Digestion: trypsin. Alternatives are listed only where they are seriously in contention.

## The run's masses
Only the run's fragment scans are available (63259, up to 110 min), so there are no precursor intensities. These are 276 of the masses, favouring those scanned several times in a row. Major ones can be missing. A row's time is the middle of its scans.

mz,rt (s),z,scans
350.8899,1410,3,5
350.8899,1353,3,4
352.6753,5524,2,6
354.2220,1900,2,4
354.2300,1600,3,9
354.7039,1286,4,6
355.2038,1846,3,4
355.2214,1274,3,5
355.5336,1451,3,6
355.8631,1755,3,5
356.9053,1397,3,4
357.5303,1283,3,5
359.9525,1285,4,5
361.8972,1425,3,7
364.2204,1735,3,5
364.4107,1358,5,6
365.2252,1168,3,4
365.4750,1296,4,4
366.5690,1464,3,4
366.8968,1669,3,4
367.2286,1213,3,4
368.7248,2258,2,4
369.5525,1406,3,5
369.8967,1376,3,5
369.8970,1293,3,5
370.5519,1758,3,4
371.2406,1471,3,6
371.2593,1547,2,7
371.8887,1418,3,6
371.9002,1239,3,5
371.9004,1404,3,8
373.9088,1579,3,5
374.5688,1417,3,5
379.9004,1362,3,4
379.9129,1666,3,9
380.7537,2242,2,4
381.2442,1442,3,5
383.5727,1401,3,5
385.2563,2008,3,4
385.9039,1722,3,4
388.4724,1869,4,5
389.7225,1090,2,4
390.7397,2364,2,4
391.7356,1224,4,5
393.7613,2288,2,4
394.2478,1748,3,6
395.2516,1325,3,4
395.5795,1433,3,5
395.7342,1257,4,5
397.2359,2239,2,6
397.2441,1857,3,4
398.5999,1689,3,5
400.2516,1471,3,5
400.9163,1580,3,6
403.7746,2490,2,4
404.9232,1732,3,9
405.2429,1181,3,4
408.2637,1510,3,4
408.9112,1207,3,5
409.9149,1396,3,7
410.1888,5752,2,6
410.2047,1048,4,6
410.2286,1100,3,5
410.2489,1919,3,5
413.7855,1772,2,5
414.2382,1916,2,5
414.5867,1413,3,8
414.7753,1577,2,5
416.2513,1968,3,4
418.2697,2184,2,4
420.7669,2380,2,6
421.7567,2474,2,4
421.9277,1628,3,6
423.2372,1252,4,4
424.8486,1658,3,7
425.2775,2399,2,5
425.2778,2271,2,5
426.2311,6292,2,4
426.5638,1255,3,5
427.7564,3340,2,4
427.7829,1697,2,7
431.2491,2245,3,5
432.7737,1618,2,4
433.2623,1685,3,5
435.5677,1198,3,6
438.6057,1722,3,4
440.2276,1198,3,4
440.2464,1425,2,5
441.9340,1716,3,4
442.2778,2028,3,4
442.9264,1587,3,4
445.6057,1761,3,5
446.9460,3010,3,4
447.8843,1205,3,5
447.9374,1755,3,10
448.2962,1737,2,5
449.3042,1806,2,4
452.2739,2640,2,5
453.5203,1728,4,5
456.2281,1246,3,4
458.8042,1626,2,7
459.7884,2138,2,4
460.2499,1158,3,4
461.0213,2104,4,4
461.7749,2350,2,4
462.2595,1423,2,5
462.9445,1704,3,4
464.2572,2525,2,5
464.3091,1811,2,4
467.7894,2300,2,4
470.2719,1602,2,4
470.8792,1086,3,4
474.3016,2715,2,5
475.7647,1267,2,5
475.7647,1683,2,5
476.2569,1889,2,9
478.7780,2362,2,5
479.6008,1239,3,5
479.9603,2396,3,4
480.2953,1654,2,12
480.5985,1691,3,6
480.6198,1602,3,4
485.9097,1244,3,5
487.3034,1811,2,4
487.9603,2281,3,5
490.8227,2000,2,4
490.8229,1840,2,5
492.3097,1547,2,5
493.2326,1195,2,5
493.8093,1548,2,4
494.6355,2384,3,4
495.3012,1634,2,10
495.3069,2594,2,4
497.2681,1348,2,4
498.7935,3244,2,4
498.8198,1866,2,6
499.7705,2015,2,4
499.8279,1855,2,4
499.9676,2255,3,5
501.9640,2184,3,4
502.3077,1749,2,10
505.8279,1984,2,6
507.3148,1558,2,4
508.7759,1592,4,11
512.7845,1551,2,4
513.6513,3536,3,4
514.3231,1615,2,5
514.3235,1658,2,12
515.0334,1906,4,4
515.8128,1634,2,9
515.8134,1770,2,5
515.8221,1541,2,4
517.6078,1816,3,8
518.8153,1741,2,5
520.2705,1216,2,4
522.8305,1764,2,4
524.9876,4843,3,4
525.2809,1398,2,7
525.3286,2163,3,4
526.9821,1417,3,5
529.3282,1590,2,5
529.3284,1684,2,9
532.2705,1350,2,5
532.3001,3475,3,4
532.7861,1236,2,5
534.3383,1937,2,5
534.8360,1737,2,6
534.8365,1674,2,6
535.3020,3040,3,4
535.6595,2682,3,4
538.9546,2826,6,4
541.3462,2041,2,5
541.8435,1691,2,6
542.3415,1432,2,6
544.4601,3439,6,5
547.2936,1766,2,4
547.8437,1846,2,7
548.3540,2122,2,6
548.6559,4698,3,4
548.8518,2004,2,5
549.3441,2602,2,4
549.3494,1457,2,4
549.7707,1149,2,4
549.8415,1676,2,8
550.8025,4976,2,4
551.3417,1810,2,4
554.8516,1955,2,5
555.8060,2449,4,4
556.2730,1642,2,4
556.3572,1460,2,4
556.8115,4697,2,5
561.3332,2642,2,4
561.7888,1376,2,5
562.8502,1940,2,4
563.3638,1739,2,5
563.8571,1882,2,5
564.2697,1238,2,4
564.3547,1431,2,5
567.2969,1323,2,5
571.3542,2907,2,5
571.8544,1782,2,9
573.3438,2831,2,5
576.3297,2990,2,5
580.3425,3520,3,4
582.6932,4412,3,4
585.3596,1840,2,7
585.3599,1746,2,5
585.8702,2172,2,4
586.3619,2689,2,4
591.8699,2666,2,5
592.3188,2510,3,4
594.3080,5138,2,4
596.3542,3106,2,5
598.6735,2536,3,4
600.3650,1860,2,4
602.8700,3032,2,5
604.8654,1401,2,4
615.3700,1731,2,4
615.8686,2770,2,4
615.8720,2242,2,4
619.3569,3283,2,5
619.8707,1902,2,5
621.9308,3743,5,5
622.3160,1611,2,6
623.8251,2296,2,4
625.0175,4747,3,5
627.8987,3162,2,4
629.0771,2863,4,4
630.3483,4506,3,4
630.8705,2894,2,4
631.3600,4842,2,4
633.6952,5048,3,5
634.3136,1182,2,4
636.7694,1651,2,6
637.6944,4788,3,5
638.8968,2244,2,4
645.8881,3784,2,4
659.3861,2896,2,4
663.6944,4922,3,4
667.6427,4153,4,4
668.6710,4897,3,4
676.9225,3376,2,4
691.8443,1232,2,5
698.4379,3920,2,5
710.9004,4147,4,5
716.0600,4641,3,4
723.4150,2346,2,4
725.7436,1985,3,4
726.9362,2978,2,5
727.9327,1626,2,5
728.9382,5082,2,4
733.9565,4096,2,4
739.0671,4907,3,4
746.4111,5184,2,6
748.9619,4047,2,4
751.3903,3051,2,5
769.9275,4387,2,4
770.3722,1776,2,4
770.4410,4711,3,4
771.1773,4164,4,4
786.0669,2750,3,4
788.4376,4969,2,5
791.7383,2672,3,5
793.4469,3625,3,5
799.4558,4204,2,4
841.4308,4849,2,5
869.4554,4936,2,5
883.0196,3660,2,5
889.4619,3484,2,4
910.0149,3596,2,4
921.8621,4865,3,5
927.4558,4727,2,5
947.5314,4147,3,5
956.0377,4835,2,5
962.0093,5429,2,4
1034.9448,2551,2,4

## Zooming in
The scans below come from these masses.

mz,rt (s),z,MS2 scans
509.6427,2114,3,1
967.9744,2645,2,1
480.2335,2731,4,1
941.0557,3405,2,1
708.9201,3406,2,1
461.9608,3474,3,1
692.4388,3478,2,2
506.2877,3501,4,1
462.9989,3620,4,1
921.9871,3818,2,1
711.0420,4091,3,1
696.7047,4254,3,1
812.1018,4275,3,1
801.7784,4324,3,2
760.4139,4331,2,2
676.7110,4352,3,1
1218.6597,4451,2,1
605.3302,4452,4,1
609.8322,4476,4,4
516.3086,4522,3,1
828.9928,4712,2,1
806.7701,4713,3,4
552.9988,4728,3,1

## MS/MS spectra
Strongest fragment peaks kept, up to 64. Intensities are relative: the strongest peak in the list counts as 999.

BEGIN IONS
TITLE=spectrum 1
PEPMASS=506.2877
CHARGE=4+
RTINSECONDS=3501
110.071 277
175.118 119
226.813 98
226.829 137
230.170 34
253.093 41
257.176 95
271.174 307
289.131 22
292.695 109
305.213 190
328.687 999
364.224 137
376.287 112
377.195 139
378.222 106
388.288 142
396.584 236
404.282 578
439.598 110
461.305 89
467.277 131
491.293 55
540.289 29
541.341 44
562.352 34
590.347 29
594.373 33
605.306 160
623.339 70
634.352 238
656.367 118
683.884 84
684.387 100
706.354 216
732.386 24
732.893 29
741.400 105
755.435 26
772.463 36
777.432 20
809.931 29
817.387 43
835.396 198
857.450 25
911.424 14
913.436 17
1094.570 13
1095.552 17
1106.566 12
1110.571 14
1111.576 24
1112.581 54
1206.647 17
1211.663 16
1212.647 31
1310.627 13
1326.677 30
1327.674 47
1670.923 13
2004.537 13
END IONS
Peptide call: (tmtpro)-VHDVK(tmtpro)ETVEAMR, confident, 99%
Explained peaks: 328.687 -> b3++; 404.282 -> b1; 271.174 -> b2++; 110.071 -> H immonium; 634.352 -> y8++; 396.584 -> b5+++; 706.354 -> y6; 835.396 -> y7; 305.213 -> intact tag; 605.306 -> y5; 377.195 -> y3; 175.118 -> y1; 656.367 -> b3; 376.287 -> a1; 439.598 -> b6+++; 378.222 -> b4++; 741.400 -> y10++; 684.387 -> y9++ isotope; 683.884 -> y9++; 541.341 -> b2; 817.387 -> y7-H2O; 253.093 -> HD internal; 562.352 -> K(tmtpro)E internal; 594.373 -> b5++; 540.289 -> y11+++; 809.931 -> y11++; 732.893 -> y10-NH3++; 755.435 -> b4; 289.131 -> y2-NH3

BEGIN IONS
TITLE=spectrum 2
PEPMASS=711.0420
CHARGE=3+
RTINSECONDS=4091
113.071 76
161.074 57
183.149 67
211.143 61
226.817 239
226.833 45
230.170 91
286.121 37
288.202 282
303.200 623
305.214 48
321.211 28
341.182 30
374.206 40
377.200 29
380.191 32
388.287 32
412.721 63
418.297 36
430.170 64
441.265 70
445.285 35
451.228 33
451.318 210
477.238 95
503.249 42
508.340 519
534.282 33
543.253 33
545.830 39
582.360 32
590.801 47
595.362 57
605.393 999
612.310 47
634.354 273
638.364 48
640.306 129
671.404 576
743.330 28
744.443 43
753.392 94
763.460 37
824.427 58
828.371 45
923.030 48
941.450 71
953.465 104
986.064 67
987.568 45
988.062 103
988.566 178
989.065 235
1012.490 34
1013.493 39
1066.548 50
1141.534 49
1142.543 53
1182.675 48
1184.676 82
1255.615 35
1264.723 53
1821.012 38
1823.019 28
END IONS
Peptide call: GMPLYEHIAELNGTPGK(tmtpro), confident, 99%
Explained peaks: 605.393 -> y3; 303.200 -> y3++; 508.340 -> y2; 451.318 -> y1; 640.306 -> PLYEH internal; 753.392 -> PLYEHI internal; 941.450 -> b8; 430.170 -> YEH internal; 161.074 -> a2; 1142.543 -> b10 isotope; 1141.534 -> b10; 305.214 -> intact tag; 828.371 -> b7; 503.249 -> PLYE internal; 374.206 -> PLY internal; 1013.493 -> b9 isotope; 763.460 -> y5; 286.121 -> b3; 1012.490 -> b9; 451.228 -> EHIA internal; 543.253 -> LYEH internal; 380.191 -> EHI internal

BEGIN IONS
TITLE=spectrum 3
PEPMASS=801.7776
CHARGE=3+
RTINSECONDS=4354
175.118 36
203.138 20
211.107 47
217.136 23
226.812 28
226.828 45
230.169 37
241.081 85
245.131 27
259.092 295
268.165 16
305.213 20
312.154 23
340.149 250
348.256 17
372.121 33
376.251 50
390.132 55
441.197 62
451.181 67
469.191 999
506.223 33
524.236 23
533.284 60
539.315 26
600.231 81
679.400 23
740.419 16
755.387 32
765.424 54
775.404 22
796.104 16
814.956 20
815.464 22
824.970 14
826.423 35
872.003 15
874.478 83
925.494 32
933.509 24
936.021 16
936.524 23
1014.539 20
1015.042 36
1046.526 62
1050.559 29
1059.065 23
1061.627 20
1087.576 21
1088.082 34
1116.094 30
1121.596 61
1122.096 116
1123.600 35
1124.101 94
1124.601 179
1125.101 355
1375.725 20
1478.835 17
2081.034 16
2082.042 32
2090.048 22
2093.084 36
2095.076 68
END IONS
Peptide call: (tmtpro)-AYSEAVK(tmtpro)GDVLEMNIR, confident, 99%
Explained peaks: 874.478 -> y7; 1046.526 -> y9; 533.284 -> y4; 765.424 -> b9++; 376.251 -> b1; 175.118 -> y1; 1015.042 -> y15++ isotope; 826.423 -> b5; 925.494 -> b6; 755.387 -> b4; 539.315 -> b2; 936.524 -> b12++ isotope; 679.400 -> b7++; 775.404 -> y6; 815.464 -> b10++ isotope; 1014.539 -> y15++; 305.213 -> intact tag; 814.956 -> b10++; 1478.835 -> y10; 348.256 -> a1; 796.104 -> precursor-NH3+++; 936.021 -> b12++; 824.970 -> y12++

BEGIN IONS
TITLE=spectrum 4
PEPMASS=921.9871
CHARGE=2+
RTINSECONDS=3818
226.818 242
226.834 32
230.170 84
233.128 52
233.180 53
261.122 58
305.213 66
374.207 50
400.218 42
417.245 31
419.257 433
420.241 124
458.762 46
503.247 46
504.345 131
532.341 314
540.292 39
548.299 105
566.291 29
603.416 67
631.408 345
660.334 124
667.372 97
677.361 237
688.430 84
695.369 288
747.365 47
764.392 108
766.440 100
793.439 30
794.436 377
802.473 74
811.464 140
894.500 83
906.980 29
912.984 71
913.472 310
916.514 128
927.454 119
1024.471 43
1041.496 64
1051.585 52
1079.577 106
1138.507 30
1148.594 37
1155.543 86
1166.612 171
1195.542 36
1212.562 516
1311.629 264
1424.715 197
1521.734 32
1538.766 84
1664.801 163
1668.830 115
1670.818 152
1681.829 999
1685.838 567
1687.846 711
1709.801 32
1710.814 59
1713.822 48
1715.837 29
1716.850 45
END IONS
Peptide call: (tmtpro)-NLVGNNYSPYLER, confident, 99%
Explained peaks: 1212.562 -> y10; 419.257 -> b1; 631.408 -> b3; 532.341 -> b2; 913.472 -> precursor-NH3++; 1311.629 -> y11; 677.361 -> y5; 1424.715 -> y12; 1166.612 -> b8; 504.345 -> a2; 916.514 -> b6; 660.334 -> y5-NH3; 927.454 -> y7; 764.392 -> y6; 1079.577 -> b7; 1155.543 -> y9; 688.430 -> b4; 802.473 -> b5; 912.984 -> precursor-H2O++; 603.416 -> a3; 305.213 -> intact tag; 1041.496 -> y8; 261.122 -> PY internal; 233.128 -> PY-CO internal; 1051.585 -> a7; 374.207 -> PYL internal; 747.365 -> y6-NH3; 503.247 -> PYLE internal; 1024.471 -> y8-NH3; 400.218 -> y3-NH3; 1148.594 -> b8-H2O; 1195.542 -> y10-NH3; 417.245 -> y3; 1138.507 -> y9-NH3

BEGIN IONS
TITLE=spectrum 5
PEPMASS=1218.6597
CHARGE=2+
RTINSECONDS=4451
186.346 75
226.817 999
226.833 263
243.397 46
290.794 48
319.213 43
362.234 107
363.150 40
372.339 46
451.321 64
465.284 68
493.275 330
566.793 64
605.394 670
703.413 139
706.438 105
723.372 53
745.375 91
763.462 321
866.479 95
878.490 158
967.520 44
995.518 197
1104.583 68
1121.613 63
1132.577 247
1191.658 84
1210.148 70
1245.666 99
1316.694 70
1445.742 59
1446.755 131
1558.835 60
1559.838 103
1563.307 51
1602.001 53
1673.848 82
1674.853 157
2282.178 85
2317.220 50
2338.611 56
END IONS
Against scan 2, this peptide measures about 305.20 Da heavier. Recurring here: scan 2's y1, y3 and y5.
Peptide call: (tmtpro)-GMPLYEHIAELN(deam)GTPGK(tmtpro), confident, 99%
Explained peaks: 605.394 -> y3; 493.275 -> b2; 763.462 -> y5; 1132.577 -> b7; 995.518 -> b6; 878.490 -> y6; 1674.853 -> b12 isotope; 703.413 -> b4; 362.234 -> b1; 706.438 -> y4; 1559.838 -> b11 isotope; 1245.666 -> b8; 866.479 -> b5; 1191.658 -> y9; 1673.848 -> b12; 1210.148 -> precursor-NH3++; 1316.694 -> b9; 1104.583 -> a7; 465.284 -> a2; 451.321 -> y1; 1558.835 -> b11; 1445.742 -> b10; 723.372 -> b10++; 967.520 -> a6

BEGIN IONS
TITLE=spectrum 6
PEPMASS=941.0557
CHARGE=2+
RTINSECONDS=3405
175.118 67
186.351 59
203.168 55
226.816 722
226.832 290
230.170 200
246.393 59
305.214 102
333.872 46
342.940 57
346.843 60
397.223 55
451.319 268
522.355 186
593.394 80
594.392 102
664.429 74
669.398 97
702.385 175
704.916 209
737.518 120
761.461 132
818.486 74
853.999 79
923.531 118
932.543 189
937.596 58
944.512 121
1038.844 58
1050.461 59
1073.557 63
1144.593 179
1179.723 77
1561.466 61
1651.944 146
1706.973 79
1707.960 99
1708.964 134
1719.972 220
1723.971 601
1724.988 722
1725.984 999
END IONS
Peptide call: (tmtpro)-K(tmtpro)AELESAALNAR, confident, 99%
Explained peaks: 704.916 -> b8++; 932.543 -> precursor-NH3++; 1144.593 -> y11; 702.385 -> y7; 761.461 -> b9++; 944.512 -> y9; 737.518 -> b1; 305.214 -> intact tag; 669.398 -> b7++; 1706.973 -> b11; 853.999 -> b11++; 1179.723 -> b5; 818.486 -> b10++; 175.118 -> y1; 1073.557 -> y10; 937.596 -> b3

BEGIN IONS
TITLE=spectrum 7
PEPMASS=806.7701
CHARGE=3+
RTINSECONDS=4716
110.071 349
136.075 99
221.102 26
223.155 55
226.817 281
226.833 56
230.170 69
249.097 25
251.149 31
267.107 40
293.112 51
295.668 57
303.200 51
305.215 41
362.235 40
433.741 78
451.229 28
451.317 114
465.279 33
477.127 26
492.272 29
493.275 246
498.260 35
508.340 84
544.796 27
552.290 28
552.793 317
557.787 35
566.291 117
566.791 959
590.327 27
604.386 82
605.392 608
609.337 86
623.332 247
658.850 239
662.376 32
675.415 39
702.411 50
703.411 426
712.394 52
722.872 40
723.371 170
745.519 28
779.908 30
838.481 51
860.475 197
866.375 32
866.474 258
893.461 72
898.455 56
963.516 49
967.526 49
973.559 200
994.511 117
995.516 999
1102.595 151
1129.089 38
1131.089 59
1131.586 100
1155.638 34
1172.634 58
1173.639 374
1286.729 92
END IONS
Against scan 2, the neutral mass is about 287.18 Da heavier. Shared peaks include scan 2's y1, y2, y3 and y3++.
Peptide call: (tmtpro)-GMPLYEHIAELN(-nh3)GTPGK(tmtpro), likely, 70%
Explained peaks: 995.516 -> b6; 566.791 -> b7++; 605.392 -> y3; 703.411 -> b4; 1173.639 -> y9; 110.071 -> H immonium; 866.474 -> b5; 623.332 -> b8++; 493.275 -> b2; 658.850 -> b9++; 973.559 -> y7; 860.475 -> y6; 723.371 -> b10++; 1102.595 -> y8; 451.317 -> y1; 136.075 -> Y immonium; 1286.729 -> y10; 508.340 -> y2; 898.455 -> b14-H2O++; 223.155 -> HI-CO internal; 712.394 -> y11++; 293.112 -> YE internal; 303.200 -> y3++; 838.481 -> a5; 963.516 -> y15++; 967.526 -> a6; 305.215 -> intact tag; 362.235 -> b1; 267.107 -> EH internal; 675.415 -> a4; 557.787 -> b7-H2O++; 1155.638 -> y9-H2O; 465.279 -> a2; 251.149 -> HI internal; 779.908 -> b11++; 451.229 -> EHIA internal; 590.327 -> b3; 249.097 -> EH-H2O internal

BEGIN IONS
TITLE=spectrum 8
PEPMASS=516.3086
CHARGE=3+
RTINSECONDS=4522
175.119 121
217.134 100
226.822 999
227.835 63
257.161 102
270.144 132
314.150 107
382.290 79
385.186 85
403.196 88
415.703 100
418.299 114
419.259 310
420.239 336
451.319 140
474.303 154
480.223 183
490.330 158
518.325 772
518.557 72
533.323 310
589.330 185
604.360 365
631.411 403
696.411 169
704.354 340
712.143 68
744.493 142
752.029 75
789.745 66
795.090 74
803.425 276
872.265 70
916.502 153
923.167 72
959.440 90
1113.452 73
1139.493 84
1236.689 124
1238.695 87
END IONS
Peptide call: (tmtpro)-NVLLVDDSIVR, confident, 99%
Explained peaks: 518.325 -> b2; 631.411 -> b3; 704.354 -> y6; 419.259 -> b1; 803.425 -> y7; 589.330 -> y5; 490.330 -> a2; 474.303 -> y4; 916.502 -> y8; 744.493 -> b4; 175.119 -> y1; 257.161 -> y2-NH3

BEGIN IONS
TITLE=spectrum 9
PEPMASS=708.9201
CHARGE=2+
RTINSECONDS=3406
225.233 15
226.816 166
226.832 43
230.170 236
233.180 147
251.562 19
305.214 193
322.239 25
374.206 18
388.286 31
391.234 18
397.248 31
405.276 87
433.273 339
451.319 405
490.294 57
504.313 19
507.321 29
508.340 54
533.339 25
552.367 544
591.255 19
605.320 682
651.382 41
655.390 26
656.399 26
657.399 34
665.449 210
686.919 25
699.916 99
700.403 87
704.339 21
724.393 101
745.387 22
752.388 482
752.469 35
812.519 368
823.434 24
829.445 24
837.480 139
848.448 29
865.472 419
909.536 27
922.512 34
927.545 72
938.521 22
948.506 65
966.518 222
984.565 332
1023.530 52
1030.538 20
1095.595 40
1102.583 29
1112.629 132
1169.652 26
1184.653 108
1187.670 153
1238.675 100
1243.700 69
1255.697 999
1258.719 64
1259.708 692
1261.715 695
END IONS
Peptide call: (tmtpro)-QGDFITK(tmtpro), confident, 99%
Explained peaks: 605.320 -> b3; 552.367 -> y2; 752.388 -> b4; 865.472 -> b5; 451.319 -> y1; 812.519 -> y4; 433.273 -> b1; 984.565 -> y6; 966.518 -> b6; 665.449 -> y3; 305.214 -> intact tag; 837.480 -> a5; 724.393 -> a4; 699.916 -> precursor-H2O++; 405.276 -> a1; 700.403 -> precursor-NH3++; 927.545 -> y5; 948.506 -> b6-H2O; 490.294 -> b2; 848.448 -> b5-NH3; 909.536 -> y5-H2O; 938.521 -> a6

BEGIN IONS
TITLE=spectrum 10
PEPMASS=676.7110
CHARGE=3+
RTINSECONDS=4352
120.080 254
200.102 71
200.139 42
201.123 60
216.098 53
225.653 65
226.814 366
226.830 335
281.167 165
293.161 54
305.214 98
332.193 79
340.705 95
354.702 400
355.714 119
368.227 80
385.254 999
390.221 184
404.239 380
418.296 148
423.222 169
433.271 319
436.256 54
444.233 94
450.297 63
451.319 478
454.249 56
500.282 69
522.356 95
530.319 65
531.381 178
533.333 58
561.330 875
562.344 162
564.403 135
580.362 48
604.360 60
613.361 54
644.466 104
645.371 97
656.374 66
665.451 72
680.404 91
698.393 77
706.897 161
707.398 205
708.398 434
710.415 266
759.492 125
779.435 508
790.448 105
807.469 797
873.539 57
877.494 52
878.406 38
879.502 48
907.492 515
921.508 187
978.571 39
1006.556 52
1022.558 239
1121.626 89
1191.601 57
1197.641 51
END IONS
Peptide call: (tmtpro)-QQFAQVTNPPIDPLR, confident, 99%
Explained peaks: 385.254 -> y3; 561.330 -> b2; 807.469 -> y7; 907.492 -> b5; 779.435 -> b4; 708.398 -> b3; 404.239 -> y7++; 433.271 -> b1; 710.415 -> y6; 120.080 -> F immonium; 1022.558 -> y9; 921.508 -> y8; 423.222 -> PPID internal; 355.714 -> y6++; 790.448 -> y7-NH3; 305.214 -> intact tag; 680.404 -> a3; 1121.626 -> y10; 368.227 -> y3-NH3; 200.102 -> AQ internal; 500.282 -> y4; 201.123 -> VT internal; 533.333 -> a2; 613.361 -> y5; 216.098 -> TN internal; 1006.556 -> b6; 879.502 -> a5; 978.571 -> a6

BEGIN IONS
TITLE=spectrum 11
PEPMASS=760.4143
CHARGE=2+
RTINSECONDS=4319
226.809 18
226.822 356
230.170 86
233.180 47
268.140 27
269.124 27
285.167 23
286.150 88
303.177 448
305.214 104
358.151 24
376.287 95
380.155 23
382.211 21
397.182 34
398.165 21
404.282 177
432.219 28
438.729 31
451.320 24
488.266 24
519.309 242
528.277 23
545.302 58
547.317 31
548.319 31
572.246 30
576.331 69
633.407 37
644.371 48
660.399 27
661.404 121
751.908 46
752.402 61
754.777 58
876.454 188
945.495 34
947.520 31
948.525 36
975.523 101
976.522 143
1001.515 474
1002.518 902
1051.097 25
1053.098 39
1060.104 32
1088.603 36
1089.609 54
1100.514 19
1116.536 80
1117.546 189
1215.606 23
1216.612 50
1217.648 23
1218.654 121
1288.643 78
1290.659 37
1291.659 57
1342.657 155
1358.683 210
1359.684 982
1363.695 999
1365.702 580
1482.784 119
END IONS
Peptide call: (tmtpro)-VDGWNVLEQR, confident, 99%
Explained peaks: 1001.515 -> y8; 303.177 -> y2; 519.309 -> b2; 876.454 -> b5; 404.282 -> b1; 305.214 -> intact tag; 975.523 -> b6; 376.287 -> a1; 286.150 -> y2-NH3; 1116.536 -> y9; 576.331 -> b3; 545.302 -> y4; 644.371 -> y5; 948.525 -> a6 isotope; 1088.603 -> b7; 947.520 -> a6; 432.219 -> y3; 358.151 -> GWN internal; 285.167 -> y2-H2O; 528.277 -> y4-NH3; 1217.648 -> b8

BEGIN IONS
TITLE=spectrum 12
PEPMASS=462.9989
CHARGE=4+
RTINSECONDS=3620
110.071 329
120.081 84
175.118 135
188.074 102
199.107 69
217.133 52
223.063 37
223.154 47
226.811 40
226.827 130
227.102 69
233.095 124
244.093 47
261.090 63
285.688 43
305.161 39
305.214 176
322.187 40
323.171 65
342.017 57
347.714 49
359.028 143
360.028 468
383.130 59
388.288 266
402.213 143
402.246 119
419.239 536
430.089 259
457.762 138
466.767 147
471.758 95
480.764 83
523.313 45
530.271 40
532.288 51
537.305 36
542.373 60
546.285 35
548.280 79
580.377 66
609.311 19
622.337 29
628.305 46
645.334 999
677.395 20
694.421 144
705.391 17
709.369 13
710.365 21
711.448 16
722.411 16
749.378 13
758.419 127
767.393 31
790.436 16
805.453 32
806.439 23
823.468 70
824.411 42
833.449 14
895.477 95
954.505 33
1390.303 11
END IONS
Peptide call: MENFK(tmtpro)HLPEPFR, confident, 99%
Explained peaks: 645.334 -> y5; 419.239 -> y3; 110.071 -> H immonium; 305.214 -> intact tag; 694.421 -> NFK(tmtpro) internal; 175.118 -> y1; 758.419 -> y6; 233.095 -> a2; 895.477 -> y7; 120.081 -> F immonium; 548.280 -> y4; 227.102 -> PE internal; 199.107 -> PE-CO internal; 580.377 -> FK(tmtpro) internal; 323.171 -> y5++; 261.090 -> b2; 244.093 -> EN internal; 628.305 -> y5-NH3; 322.187 -> y2; 530.271 -> y4-H2O; 305.161 -> y2-NH3; 546.285 -> b6++; 954.505 -> b5

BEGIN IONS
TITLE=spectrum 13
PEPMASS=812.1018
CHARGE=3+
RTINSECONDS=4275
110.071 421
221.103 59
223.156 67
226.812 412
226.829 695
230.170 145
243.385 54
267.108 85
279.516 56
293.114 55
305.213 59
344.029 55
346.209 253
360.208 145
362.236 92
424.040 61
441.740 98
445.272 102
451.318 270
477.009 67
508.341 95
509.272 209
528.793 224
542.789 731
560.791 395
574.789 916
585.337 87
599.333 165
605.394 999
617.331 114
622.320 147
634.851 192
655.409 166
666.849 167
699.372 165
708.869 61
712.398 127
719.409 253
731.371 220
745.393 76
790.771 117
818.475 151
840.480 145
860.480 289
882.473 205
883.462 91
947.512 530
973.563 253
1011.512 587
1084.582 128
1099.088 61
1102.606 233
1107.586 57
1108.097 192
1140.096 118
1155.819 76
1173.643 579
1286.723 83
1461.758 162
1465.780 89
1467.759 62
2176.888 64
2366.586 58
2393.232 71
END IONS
Relative to scan 2, this peptide measures about 303.18 Da heavier. Recurring here: scan 2's y1, y2 and y3.
Peptide call: (tmtpro)-GM(ox)PLYEHIAELN(-nh3)GTPGK(tmtpro), likely, 70%
Explained peaks: 605.394 -> y3; 574.789 -> b7++; 1011.512 -> b6; 1173.643 -> y9; 947.512 -> b6-CH4SO; 110.071 -> H immonium; 860.480 -> y6; 451.318 -> y1; 719.409 -> b4; 973.563 -> y7; 1102.606 -> y8; 731.371 -> b10++; 509.272 -> b2; 882.473 -> b5; 666.849 -> b9++; 655.409 -> b4-CH4SO; 818.475 -> b5-CH4SO; 712.398 -> y11++; 790.771 -> precursor-CH4SO+++; 445.272 -> b2-CH4SO; 508.341 -> y2; 362.236 -> b1; 267.108 -> EH internal; 1286.723 -> y10; 305.213 -> intact tag; 293.114 -> YE internal

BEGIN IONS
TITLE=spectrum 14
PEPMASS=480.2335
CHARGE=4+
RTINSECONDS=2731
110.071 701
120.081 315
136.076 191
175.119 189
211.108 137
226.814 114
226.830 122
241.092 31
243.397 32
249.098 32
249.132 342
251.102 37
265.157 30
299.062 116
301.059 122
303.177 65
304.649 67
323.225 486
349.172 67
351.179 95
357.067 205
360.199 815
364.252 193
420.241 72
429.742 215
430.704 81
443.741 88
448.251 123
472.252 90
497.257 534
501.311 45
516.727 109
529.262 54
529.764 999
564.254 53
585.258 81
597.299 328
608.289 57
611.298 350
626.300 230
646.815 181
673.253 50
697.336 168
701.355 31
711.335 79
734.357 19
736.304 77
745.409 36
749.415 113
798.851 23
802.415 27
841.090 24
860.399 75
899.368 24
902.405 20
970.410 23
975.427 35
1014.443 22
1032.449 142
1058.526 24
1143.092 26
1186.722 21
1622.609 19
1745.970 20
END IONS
Peptide call: (tmtpro)-LN(-nh3)FSHGDYAEHGQR, likely, 70%
Explained peaks: 529.764 -> b7++; 360.199 -> y3; 110.071 -> H immonium; 497.257 -> y4; 611.298 -> b8++; 249.132 -> y4++; 120.081 -> F immonium; 626.300 -> y5; 136.076 -> Y immonium; 175.119 -> y1; 646.815 -> b9++; 697.336 -> y6; 1032.449 -> y9; 749.415 -> b4; 516.727 -> y9++; 472.252 -> b6++; 443.741 -> b5++; 585.258 -> y10++; 430.704 -> y7++; 711.335 -> b10++; 860.399 -> y7; 349.172 -> y6++; 304.649 -> y5-H2O++; 303.177 -> y2; 608.289 -> y5-H2O; 975.427 -> y8; 1058.526 -> b7; 1014.443 -> y9-H2O

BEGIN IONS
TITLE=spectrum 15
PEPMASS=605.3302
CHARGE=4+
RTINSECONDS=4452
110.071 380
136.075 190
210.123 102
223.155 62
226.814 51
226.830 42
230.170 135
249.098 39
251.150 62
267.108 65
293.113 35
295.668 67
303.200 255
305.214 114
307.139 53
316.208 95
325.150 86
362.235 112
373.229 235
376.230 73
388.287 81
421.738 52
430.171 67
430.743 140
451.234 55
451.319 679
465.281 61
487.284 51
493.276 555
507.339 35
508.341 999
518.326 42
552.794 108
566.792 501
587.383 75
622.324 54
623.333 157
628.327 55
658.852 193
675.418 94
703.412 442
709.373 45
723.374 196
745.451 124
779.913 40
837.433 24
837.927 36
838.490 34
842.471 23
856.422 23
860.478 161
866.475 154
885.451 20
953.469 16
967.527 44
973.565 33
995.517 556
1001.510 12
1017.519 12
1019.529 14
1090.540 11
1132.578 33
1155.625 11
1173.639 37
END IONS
Against scan 2, the neutral mass is about 287.19 Da heavier. Recurring here: that scan's y1, y2 and y3++.
Peptide call: (tmtpro)-GMPLYEHIAELN(-nh3)GTPGK(tmtpro), likely, 75%
Explained peaks: 508.341 -> y2; 451.319 -> y1; 995.517 -> b6; 493.276 -> b2; 566.792 -> b7++; 703.412 -> b4; 110.071 -> H immonium; 303.200 -> y3++; 373.229 -> y5-H2O++; 723.374 -> b10++; 658.852 -> b9++; 136.075 -> Y immonium; 860.478 -> y6; 623.333 -> b8++; 866.475 -> b5; 430.743 -> y6++; 745.451 -> y5-H2O; 305.214 -> intact tag; 362.235 -> b1; 675.418 -> a4; 587.383 -> y3-H2O; 430.171 -> YEH internal; 267.108 -> EH internal; 223.155 -> HI-CO internal; 251.150 -> HI internal; 465.281 -> a2; 421.738 -> y6-H2O++; 487.284 -> y7++; 967.527 -> a6; 779.913 -> b11++; 249.098 -> EH-H2O internal; 1173.639 -> y9; 293.113 -> YE internal; 973.565 -> y7; 1132.578 -> b7; 842.471 -> y6-H2O; 1155.625 -> y9-H2O

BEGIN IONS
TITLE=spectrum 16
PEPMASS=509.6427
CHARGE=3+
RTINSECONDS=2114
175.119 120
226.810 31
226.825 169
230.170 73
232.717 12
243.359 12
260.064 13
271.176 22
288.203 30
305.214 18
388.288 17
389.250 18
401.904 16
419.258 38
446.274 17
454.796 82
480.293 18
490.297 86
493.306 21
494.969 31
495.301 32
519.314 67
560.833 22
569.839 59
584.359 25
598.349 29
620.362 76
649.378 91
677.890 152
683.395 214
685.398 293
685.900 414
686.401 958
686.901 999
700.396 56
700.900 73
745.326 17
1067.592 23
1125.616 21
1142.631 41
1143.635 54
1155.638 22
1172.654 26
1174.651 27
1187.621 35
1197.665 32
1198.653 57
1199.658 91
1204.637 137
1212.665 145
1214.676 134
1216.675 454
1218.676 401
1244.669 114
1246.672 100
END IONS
Peptide call: (tmtpro)-NGK(tmtpro)ETTLR, probable, 90%
Explained peaks: 175.119 -> y1; 490.297 -> y4; 454.796 -> b3++; 620.362 -> b6++; 519.314 -> b4++; 569.839 -> b5++; 419.258 -> b1; 288.203 -> y2; 271.176 -> y2-NH3; 560.833 -> b5-H2O++; 305.214 -> intact tag; 389.250 -> y3

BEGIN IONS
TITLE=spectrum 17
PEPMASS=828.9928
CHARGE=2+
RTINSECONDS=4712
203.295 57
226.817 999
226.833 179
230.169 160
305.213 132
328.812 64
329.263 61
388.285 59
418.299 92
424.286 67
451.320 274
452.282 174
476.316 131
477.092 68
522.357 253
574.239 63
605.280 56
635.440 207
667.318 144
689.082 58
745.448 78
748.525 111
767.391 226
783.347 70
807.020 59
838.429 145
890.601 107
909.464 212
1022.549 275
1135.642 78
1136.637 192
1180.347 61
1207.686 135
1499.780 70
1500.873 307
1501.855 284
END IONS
Peptide call: (tmtpro)-FAEDAALLAK(tmtpro), confident, 99%
Explained peaks: 1022.549 -> b7; 451.320 -> y1; 522.357 -> y2; 767.391 -> b4; 909.464 -> b6; 635.440 -> y3; 452.282 -> b1; 838.429 -> b5; 305.213 -> intact tag; 748.525 -> y4; 890.601 -> y6; 1135.642 -> b8; 424.286 -> a1

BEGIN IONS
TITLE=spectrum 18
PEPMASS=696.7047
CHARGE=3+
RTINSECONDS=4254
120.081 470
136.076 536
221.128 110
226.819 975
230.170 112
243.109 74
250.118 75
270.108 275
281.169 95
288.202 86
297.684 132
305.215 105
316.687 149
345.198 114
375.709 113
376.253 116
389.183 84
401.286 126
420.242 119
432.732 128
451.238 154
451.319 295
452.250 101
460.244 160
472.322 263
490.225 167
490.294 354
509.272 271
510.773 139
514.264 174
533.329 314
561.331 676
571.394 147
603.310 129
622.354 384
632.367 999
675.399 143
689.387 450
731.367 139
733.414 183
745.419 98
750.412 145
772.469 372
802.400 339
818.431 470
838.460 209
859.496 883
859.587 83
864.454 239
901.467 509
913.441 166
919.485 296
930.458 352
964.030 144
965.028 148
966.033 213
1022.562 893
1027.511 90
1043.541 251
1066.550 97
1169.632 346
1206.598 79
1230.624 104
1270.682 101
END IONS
Peptide call: (tmtpro)-ANAAGETFYSSNVALIR, confident, 99%
Explained peaks: 632.367 -> b4; 1022.562 -> y9; 859.496 -> y8; 561.331 -> b3; 136.076 -> Y immonium; 901.467 -> b7-H2O; 120.081 -> F immonium; 818.431 -> b6; 689.387 -> b5; 772.469 -> y7; 490.294 -> b2; 1169.632 -> y10; 533.329 -> a3; 919.485 -> b7; 472.322 -> y4; 571.394 -> y5; 401.286 -> y3; 376.253 -> b1; 305.215 -> intact tag; 1270.682 -> y11; 1066.550 -> b8; 288.202 -> y2

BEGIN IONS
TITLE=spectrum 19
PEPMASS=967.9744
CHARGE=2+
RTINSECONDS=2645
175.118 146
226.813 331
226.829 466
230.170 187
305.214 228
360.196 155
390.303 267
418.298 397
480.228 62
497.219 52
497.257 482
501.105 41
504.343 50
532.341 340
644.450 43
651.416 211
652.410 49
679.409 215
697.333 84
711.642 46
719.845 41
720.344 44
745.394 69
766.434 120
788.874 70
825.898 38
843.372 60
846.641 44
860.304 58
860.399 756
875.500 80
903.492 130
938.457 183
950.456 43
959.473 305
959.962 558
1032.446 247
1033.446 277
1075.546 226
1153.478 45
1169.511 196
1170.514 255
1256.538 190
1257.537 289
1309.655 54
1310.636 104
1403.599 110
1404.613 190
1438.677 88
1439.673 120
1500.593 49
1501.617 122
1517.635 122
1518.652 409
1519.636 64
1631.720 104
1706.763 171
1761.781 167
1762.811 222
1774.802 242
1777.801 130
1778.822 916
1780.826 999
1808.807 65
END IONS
Peptide call: (tmtpro)-LNFSHGDYAEHGQR, confident, 99%
Explained peaks: 860.399 -> y7; 497.257 -> y4; 418.298 -> b1; 532.341 -> b2; 959.473 -> precursor-NH3++; 1257.537 -> y11 isotope; 1033.446 -> y9 isotope; 390.303 -> a1; 1170.514 -> y10 isotope; 1032.446 -> y9; 305.214 -> intact tag; 1075.546 -> b7; 679.409 -> b3; 651.416 -> a3; 1169.511 -> y10; 1256.538 -> y11; 360.196 -> y3; 175.118 -> y1; 903.492 -> b5; 1517.635 -> y13; 766.434 -> b4; 1439.673 -> b10 isotope; 1403.599 -> y12; 1438.677 -> b10; 697.333 -> y6; 875.500 -> a5; 480.228 -> y4-NH3; 843.372 -> y7-NH3; 1309.655 -> b9; 504.343 -> a2; 720.344 -> b10++ isotope; 719.845 -> b10++

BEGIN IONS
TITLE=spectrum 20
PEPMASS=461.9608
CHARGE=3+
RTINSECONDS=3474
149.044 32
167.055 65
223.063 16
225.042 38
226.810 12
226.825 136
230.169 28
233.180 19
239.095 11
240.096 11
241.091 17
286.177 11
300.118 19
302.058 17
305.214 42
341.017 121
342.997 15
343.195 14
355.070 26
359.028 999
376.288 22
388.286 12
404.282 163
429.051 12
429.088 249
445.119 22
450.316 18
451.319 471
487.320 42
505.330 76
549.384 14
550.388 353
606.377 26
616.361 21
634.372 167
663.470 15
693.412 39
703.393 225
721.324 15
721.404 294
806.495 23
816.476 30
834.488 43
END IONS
Peptide call: (tmtpro)-VTESIVK(tmtpro), confident, 99%
Explained peaks: 451.319 -> y1; 550.388 -> y2; 721.404 -> b4; 703.393 -> b4-H2O; 634.372 -> b3; 404.282 -> b1; 505.330 -> b2; 834.488 -> b5; 305.214 -> intact tag; 487.320 -> b2-H2O; 693.412 -> a4; 816.476 -> b5-H2O; 606.377 -> a3; 806.495 -> a5; 376.288 -> a1; 616.361 -> b3-H2O; 663.470 -> y3

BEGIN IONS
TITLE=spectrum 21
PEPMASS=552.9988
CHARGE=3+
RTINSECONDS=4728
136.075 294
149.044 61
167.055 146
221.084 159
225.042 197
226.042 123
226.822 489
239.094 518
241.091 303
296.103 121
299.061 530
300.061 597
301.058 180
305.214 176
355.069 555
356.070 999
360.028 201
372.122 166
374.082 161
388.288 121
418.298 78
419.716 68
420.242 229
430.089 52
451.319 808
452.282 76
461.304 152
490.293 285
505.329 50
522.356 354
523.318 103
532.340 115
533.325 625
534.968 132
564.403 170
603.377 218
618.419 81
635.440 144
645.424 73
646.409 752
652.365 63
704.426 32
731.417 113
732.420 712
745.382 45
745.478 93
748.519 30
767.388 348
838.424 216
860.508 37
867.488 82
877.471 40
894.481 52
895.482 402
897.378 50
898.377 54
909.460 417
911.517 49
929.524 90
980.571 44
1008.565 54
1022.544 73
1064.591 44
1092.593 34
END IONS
The same neutral mass as scan 17, in a different charge state and at about the same time. Recurring here: scan 17's b4, b5, b6, b7, y1, y2, y3 and y4.
Peptide call: (tmtpro)-FAEDAALLAK(tmtpro), confident, 99%
Explained peaks: 451.319 -> y1; 909.460 -> b6; 522.356 -> y2; 767.388 -> b4; 838.424 -> b5; 305.214 -> intact tag; 635.440 -> y3; 523.318 -> b2; 618.419 -> y3-NH3; 452.282 -> b1; 1022.544 -> b7; 652.365 -> b3; 505.329 -> y2-NH3; 748.519 -> y4

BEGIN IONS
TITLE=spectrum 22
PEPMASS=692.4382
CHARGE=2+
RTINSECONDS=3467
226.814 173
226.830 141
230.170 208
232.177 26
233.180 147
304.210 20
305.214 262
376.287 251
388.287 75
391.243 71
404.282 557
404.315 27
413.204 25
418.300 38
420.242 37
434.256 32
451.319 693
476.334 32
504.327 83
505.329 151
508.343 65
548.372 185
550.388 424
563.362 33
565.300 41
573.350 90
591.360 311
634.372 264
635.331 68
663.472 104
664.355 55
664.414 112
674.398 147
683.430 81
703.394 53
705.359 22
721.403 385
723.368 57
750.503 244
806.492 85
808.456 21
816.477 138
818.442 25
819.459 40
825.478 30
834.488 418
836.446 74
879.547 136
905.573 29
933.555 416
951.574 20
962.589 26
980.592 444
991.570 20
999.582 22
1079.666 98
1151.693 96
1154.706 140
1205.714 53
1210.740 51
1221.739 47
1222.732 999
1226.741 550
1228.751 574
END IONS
The same neutral mass as scan 20, in a different charge state and at about the same time. Recurring here: that scan's b1, b2, b3, b4, b5, y1, y2 and y3.
Peptide call: (tmtpro)-VTESIVK(tmtpro), confident, 99%
Explained peaks: 451.319 -> y1; 404.282 -> b1; 980.592 -> y6; 550.388 -> y2; 834.488 -> b5; 933.555 -> b6; 721.403 -> b4; 634.372 -> b3; 305.214 -> intact tag; 376.287 -> a1; 750.503 -> y4; 505.329 -> b2; 816.477 -> b5-H2O; 879.547 -> y5; 663.472 -> y3; 806.492 -> a5; 683.430 -> precursor-H2O++; 703.394 -> b4-H2O; 962.589 -> y6-H2O

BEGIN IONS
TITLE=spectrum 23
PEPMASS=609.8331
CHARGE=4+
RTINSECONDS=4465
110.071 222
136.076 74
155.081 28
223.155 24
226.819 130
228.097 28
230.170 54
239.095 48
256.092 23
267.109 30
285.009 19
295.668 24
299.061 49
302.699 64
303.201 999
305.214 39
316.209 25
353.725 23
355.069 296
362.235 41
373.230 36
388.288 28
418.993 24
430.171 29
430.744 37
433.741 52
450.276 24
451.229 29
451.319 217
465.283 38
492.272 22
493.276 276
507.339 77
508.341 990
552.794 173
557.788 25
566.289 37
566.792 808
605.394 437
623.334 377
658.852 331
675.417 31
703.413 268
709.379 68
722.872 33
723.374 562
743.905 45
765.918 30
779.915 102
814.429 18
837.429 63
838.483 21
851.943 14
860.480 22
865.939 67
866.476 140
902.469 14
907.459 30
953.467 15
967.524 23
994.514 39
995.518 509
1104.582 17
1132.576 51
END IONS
Same neutral mass as scan 5, at another charge and at about the same time. The peaks in common include scan 5's b2, b4, b5, b6, b7, b10++, y1 and y3.
Peptide call: (tmtpro)-GMPLYEHIAELN(deam)GTPGK(tmtpro), confident, 98%
Explained peaks: 303.201 -> y3++; 508.341 -> y2; 566.792 -> b7++; 723.374 -> b10++; 995.518 -> b6; 605.394 -> y3; 623.334 -> b8++; 658.852 -> b9++; 493.276 -> b2; 703.413 -> b4; 110.071 -> H immonium; 451.319 -> y1; 866.476 -> b5; 779.915 -> b11++; 136.076 -> Y immonium; 865.939 -> b13++; 837.429 -> b12++; 1132.576 -> b7; 362.235 -> b1; 305.214 -> intact tag; 465.283 -> a2; 430.744 -> y6-H2O++; 373.230 -> y5-H2O++; 675.417 -> a4; 907.459 -> b14-H2O++; 267.109 -> EH internal; 430.171 -> YEH internal; 451.229 -> EHIA internal; 155.081 -> PG internal; 557.788 -> b7-H2O++; 353.725 -> y4++; 967.524 -> a6; 860.480 -> y6-H2O; 838.483 -> a5; 1104.582 -> a7

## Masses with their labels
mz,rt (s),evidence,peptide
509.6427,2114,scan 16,(tmtpro)-NGK(tmtpro)ETTLR
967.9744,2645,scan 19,(tmtpro)-LNFSHGDYAEHGQR
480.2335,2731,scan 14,(tmtpro)-LN(-nh3)FSHGDYAEHGQR (uncertain)
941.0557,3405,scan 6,(tmtpro)-K(tmtpro)AELESAALNAR
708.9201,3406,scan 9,(tmtpro)-QGDFITK(tmtpro)
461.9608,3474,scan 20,(tmtpro)-VTESIVK(tmtpro)
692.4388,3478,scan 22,(tmtpro)-VTESIVK(tmtpro)
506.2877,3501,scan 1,(tmtpro)-VHDVK(tmtpro)ETVEAMR
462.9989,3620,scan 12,MENFK(tmtpro)HLPEPFR
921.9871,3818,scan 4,(tmtpro)-NLVGNNYSPYLER
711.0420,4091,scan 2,GMPLYEHIAELNGTPGK(tmtpro)
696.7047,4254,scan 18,(tmtpro)-ANAAGETFYSSNVALIR
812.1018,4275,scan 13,(tmtpro)-GM(ox)PLYEHIAELN(-nh3)GTPGK(tmtpro) (uncertain)
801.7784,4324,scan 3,(tmtpro)-AYSEAVK(tmtpro)GDVLEMNIR
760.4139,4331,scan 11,(tmtpro)-VDGWNVLEQR
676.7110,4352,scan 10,(tmtpro)-QQFAQVTNPPIDPLR
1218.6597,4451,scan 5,(tmtpro)-GMPLYEHIAELN(deam)GTPGK(tmtpro)
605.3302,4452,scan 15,(tmtpro)-GMPLYEHIAELN(-nh3)GTPGK(tmtpro) (uncertain)
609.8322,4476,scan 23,(tmtpro)-GMPLYEHIAELN(deam)GTPGK(tmtpro)
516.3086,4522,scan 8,(tmtpro)-NVLLVDDSIVR
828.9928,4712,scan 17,(tmtpro)-FAEDAALLAK(tmtpro)
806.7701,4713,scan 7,(tmtpro)-GMPLYEHIAELN(-nh3)GTPGK(tmtpro) (uncertain)
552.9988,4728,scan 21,(tmtpro)-FAEDAALLAK(tmtpro)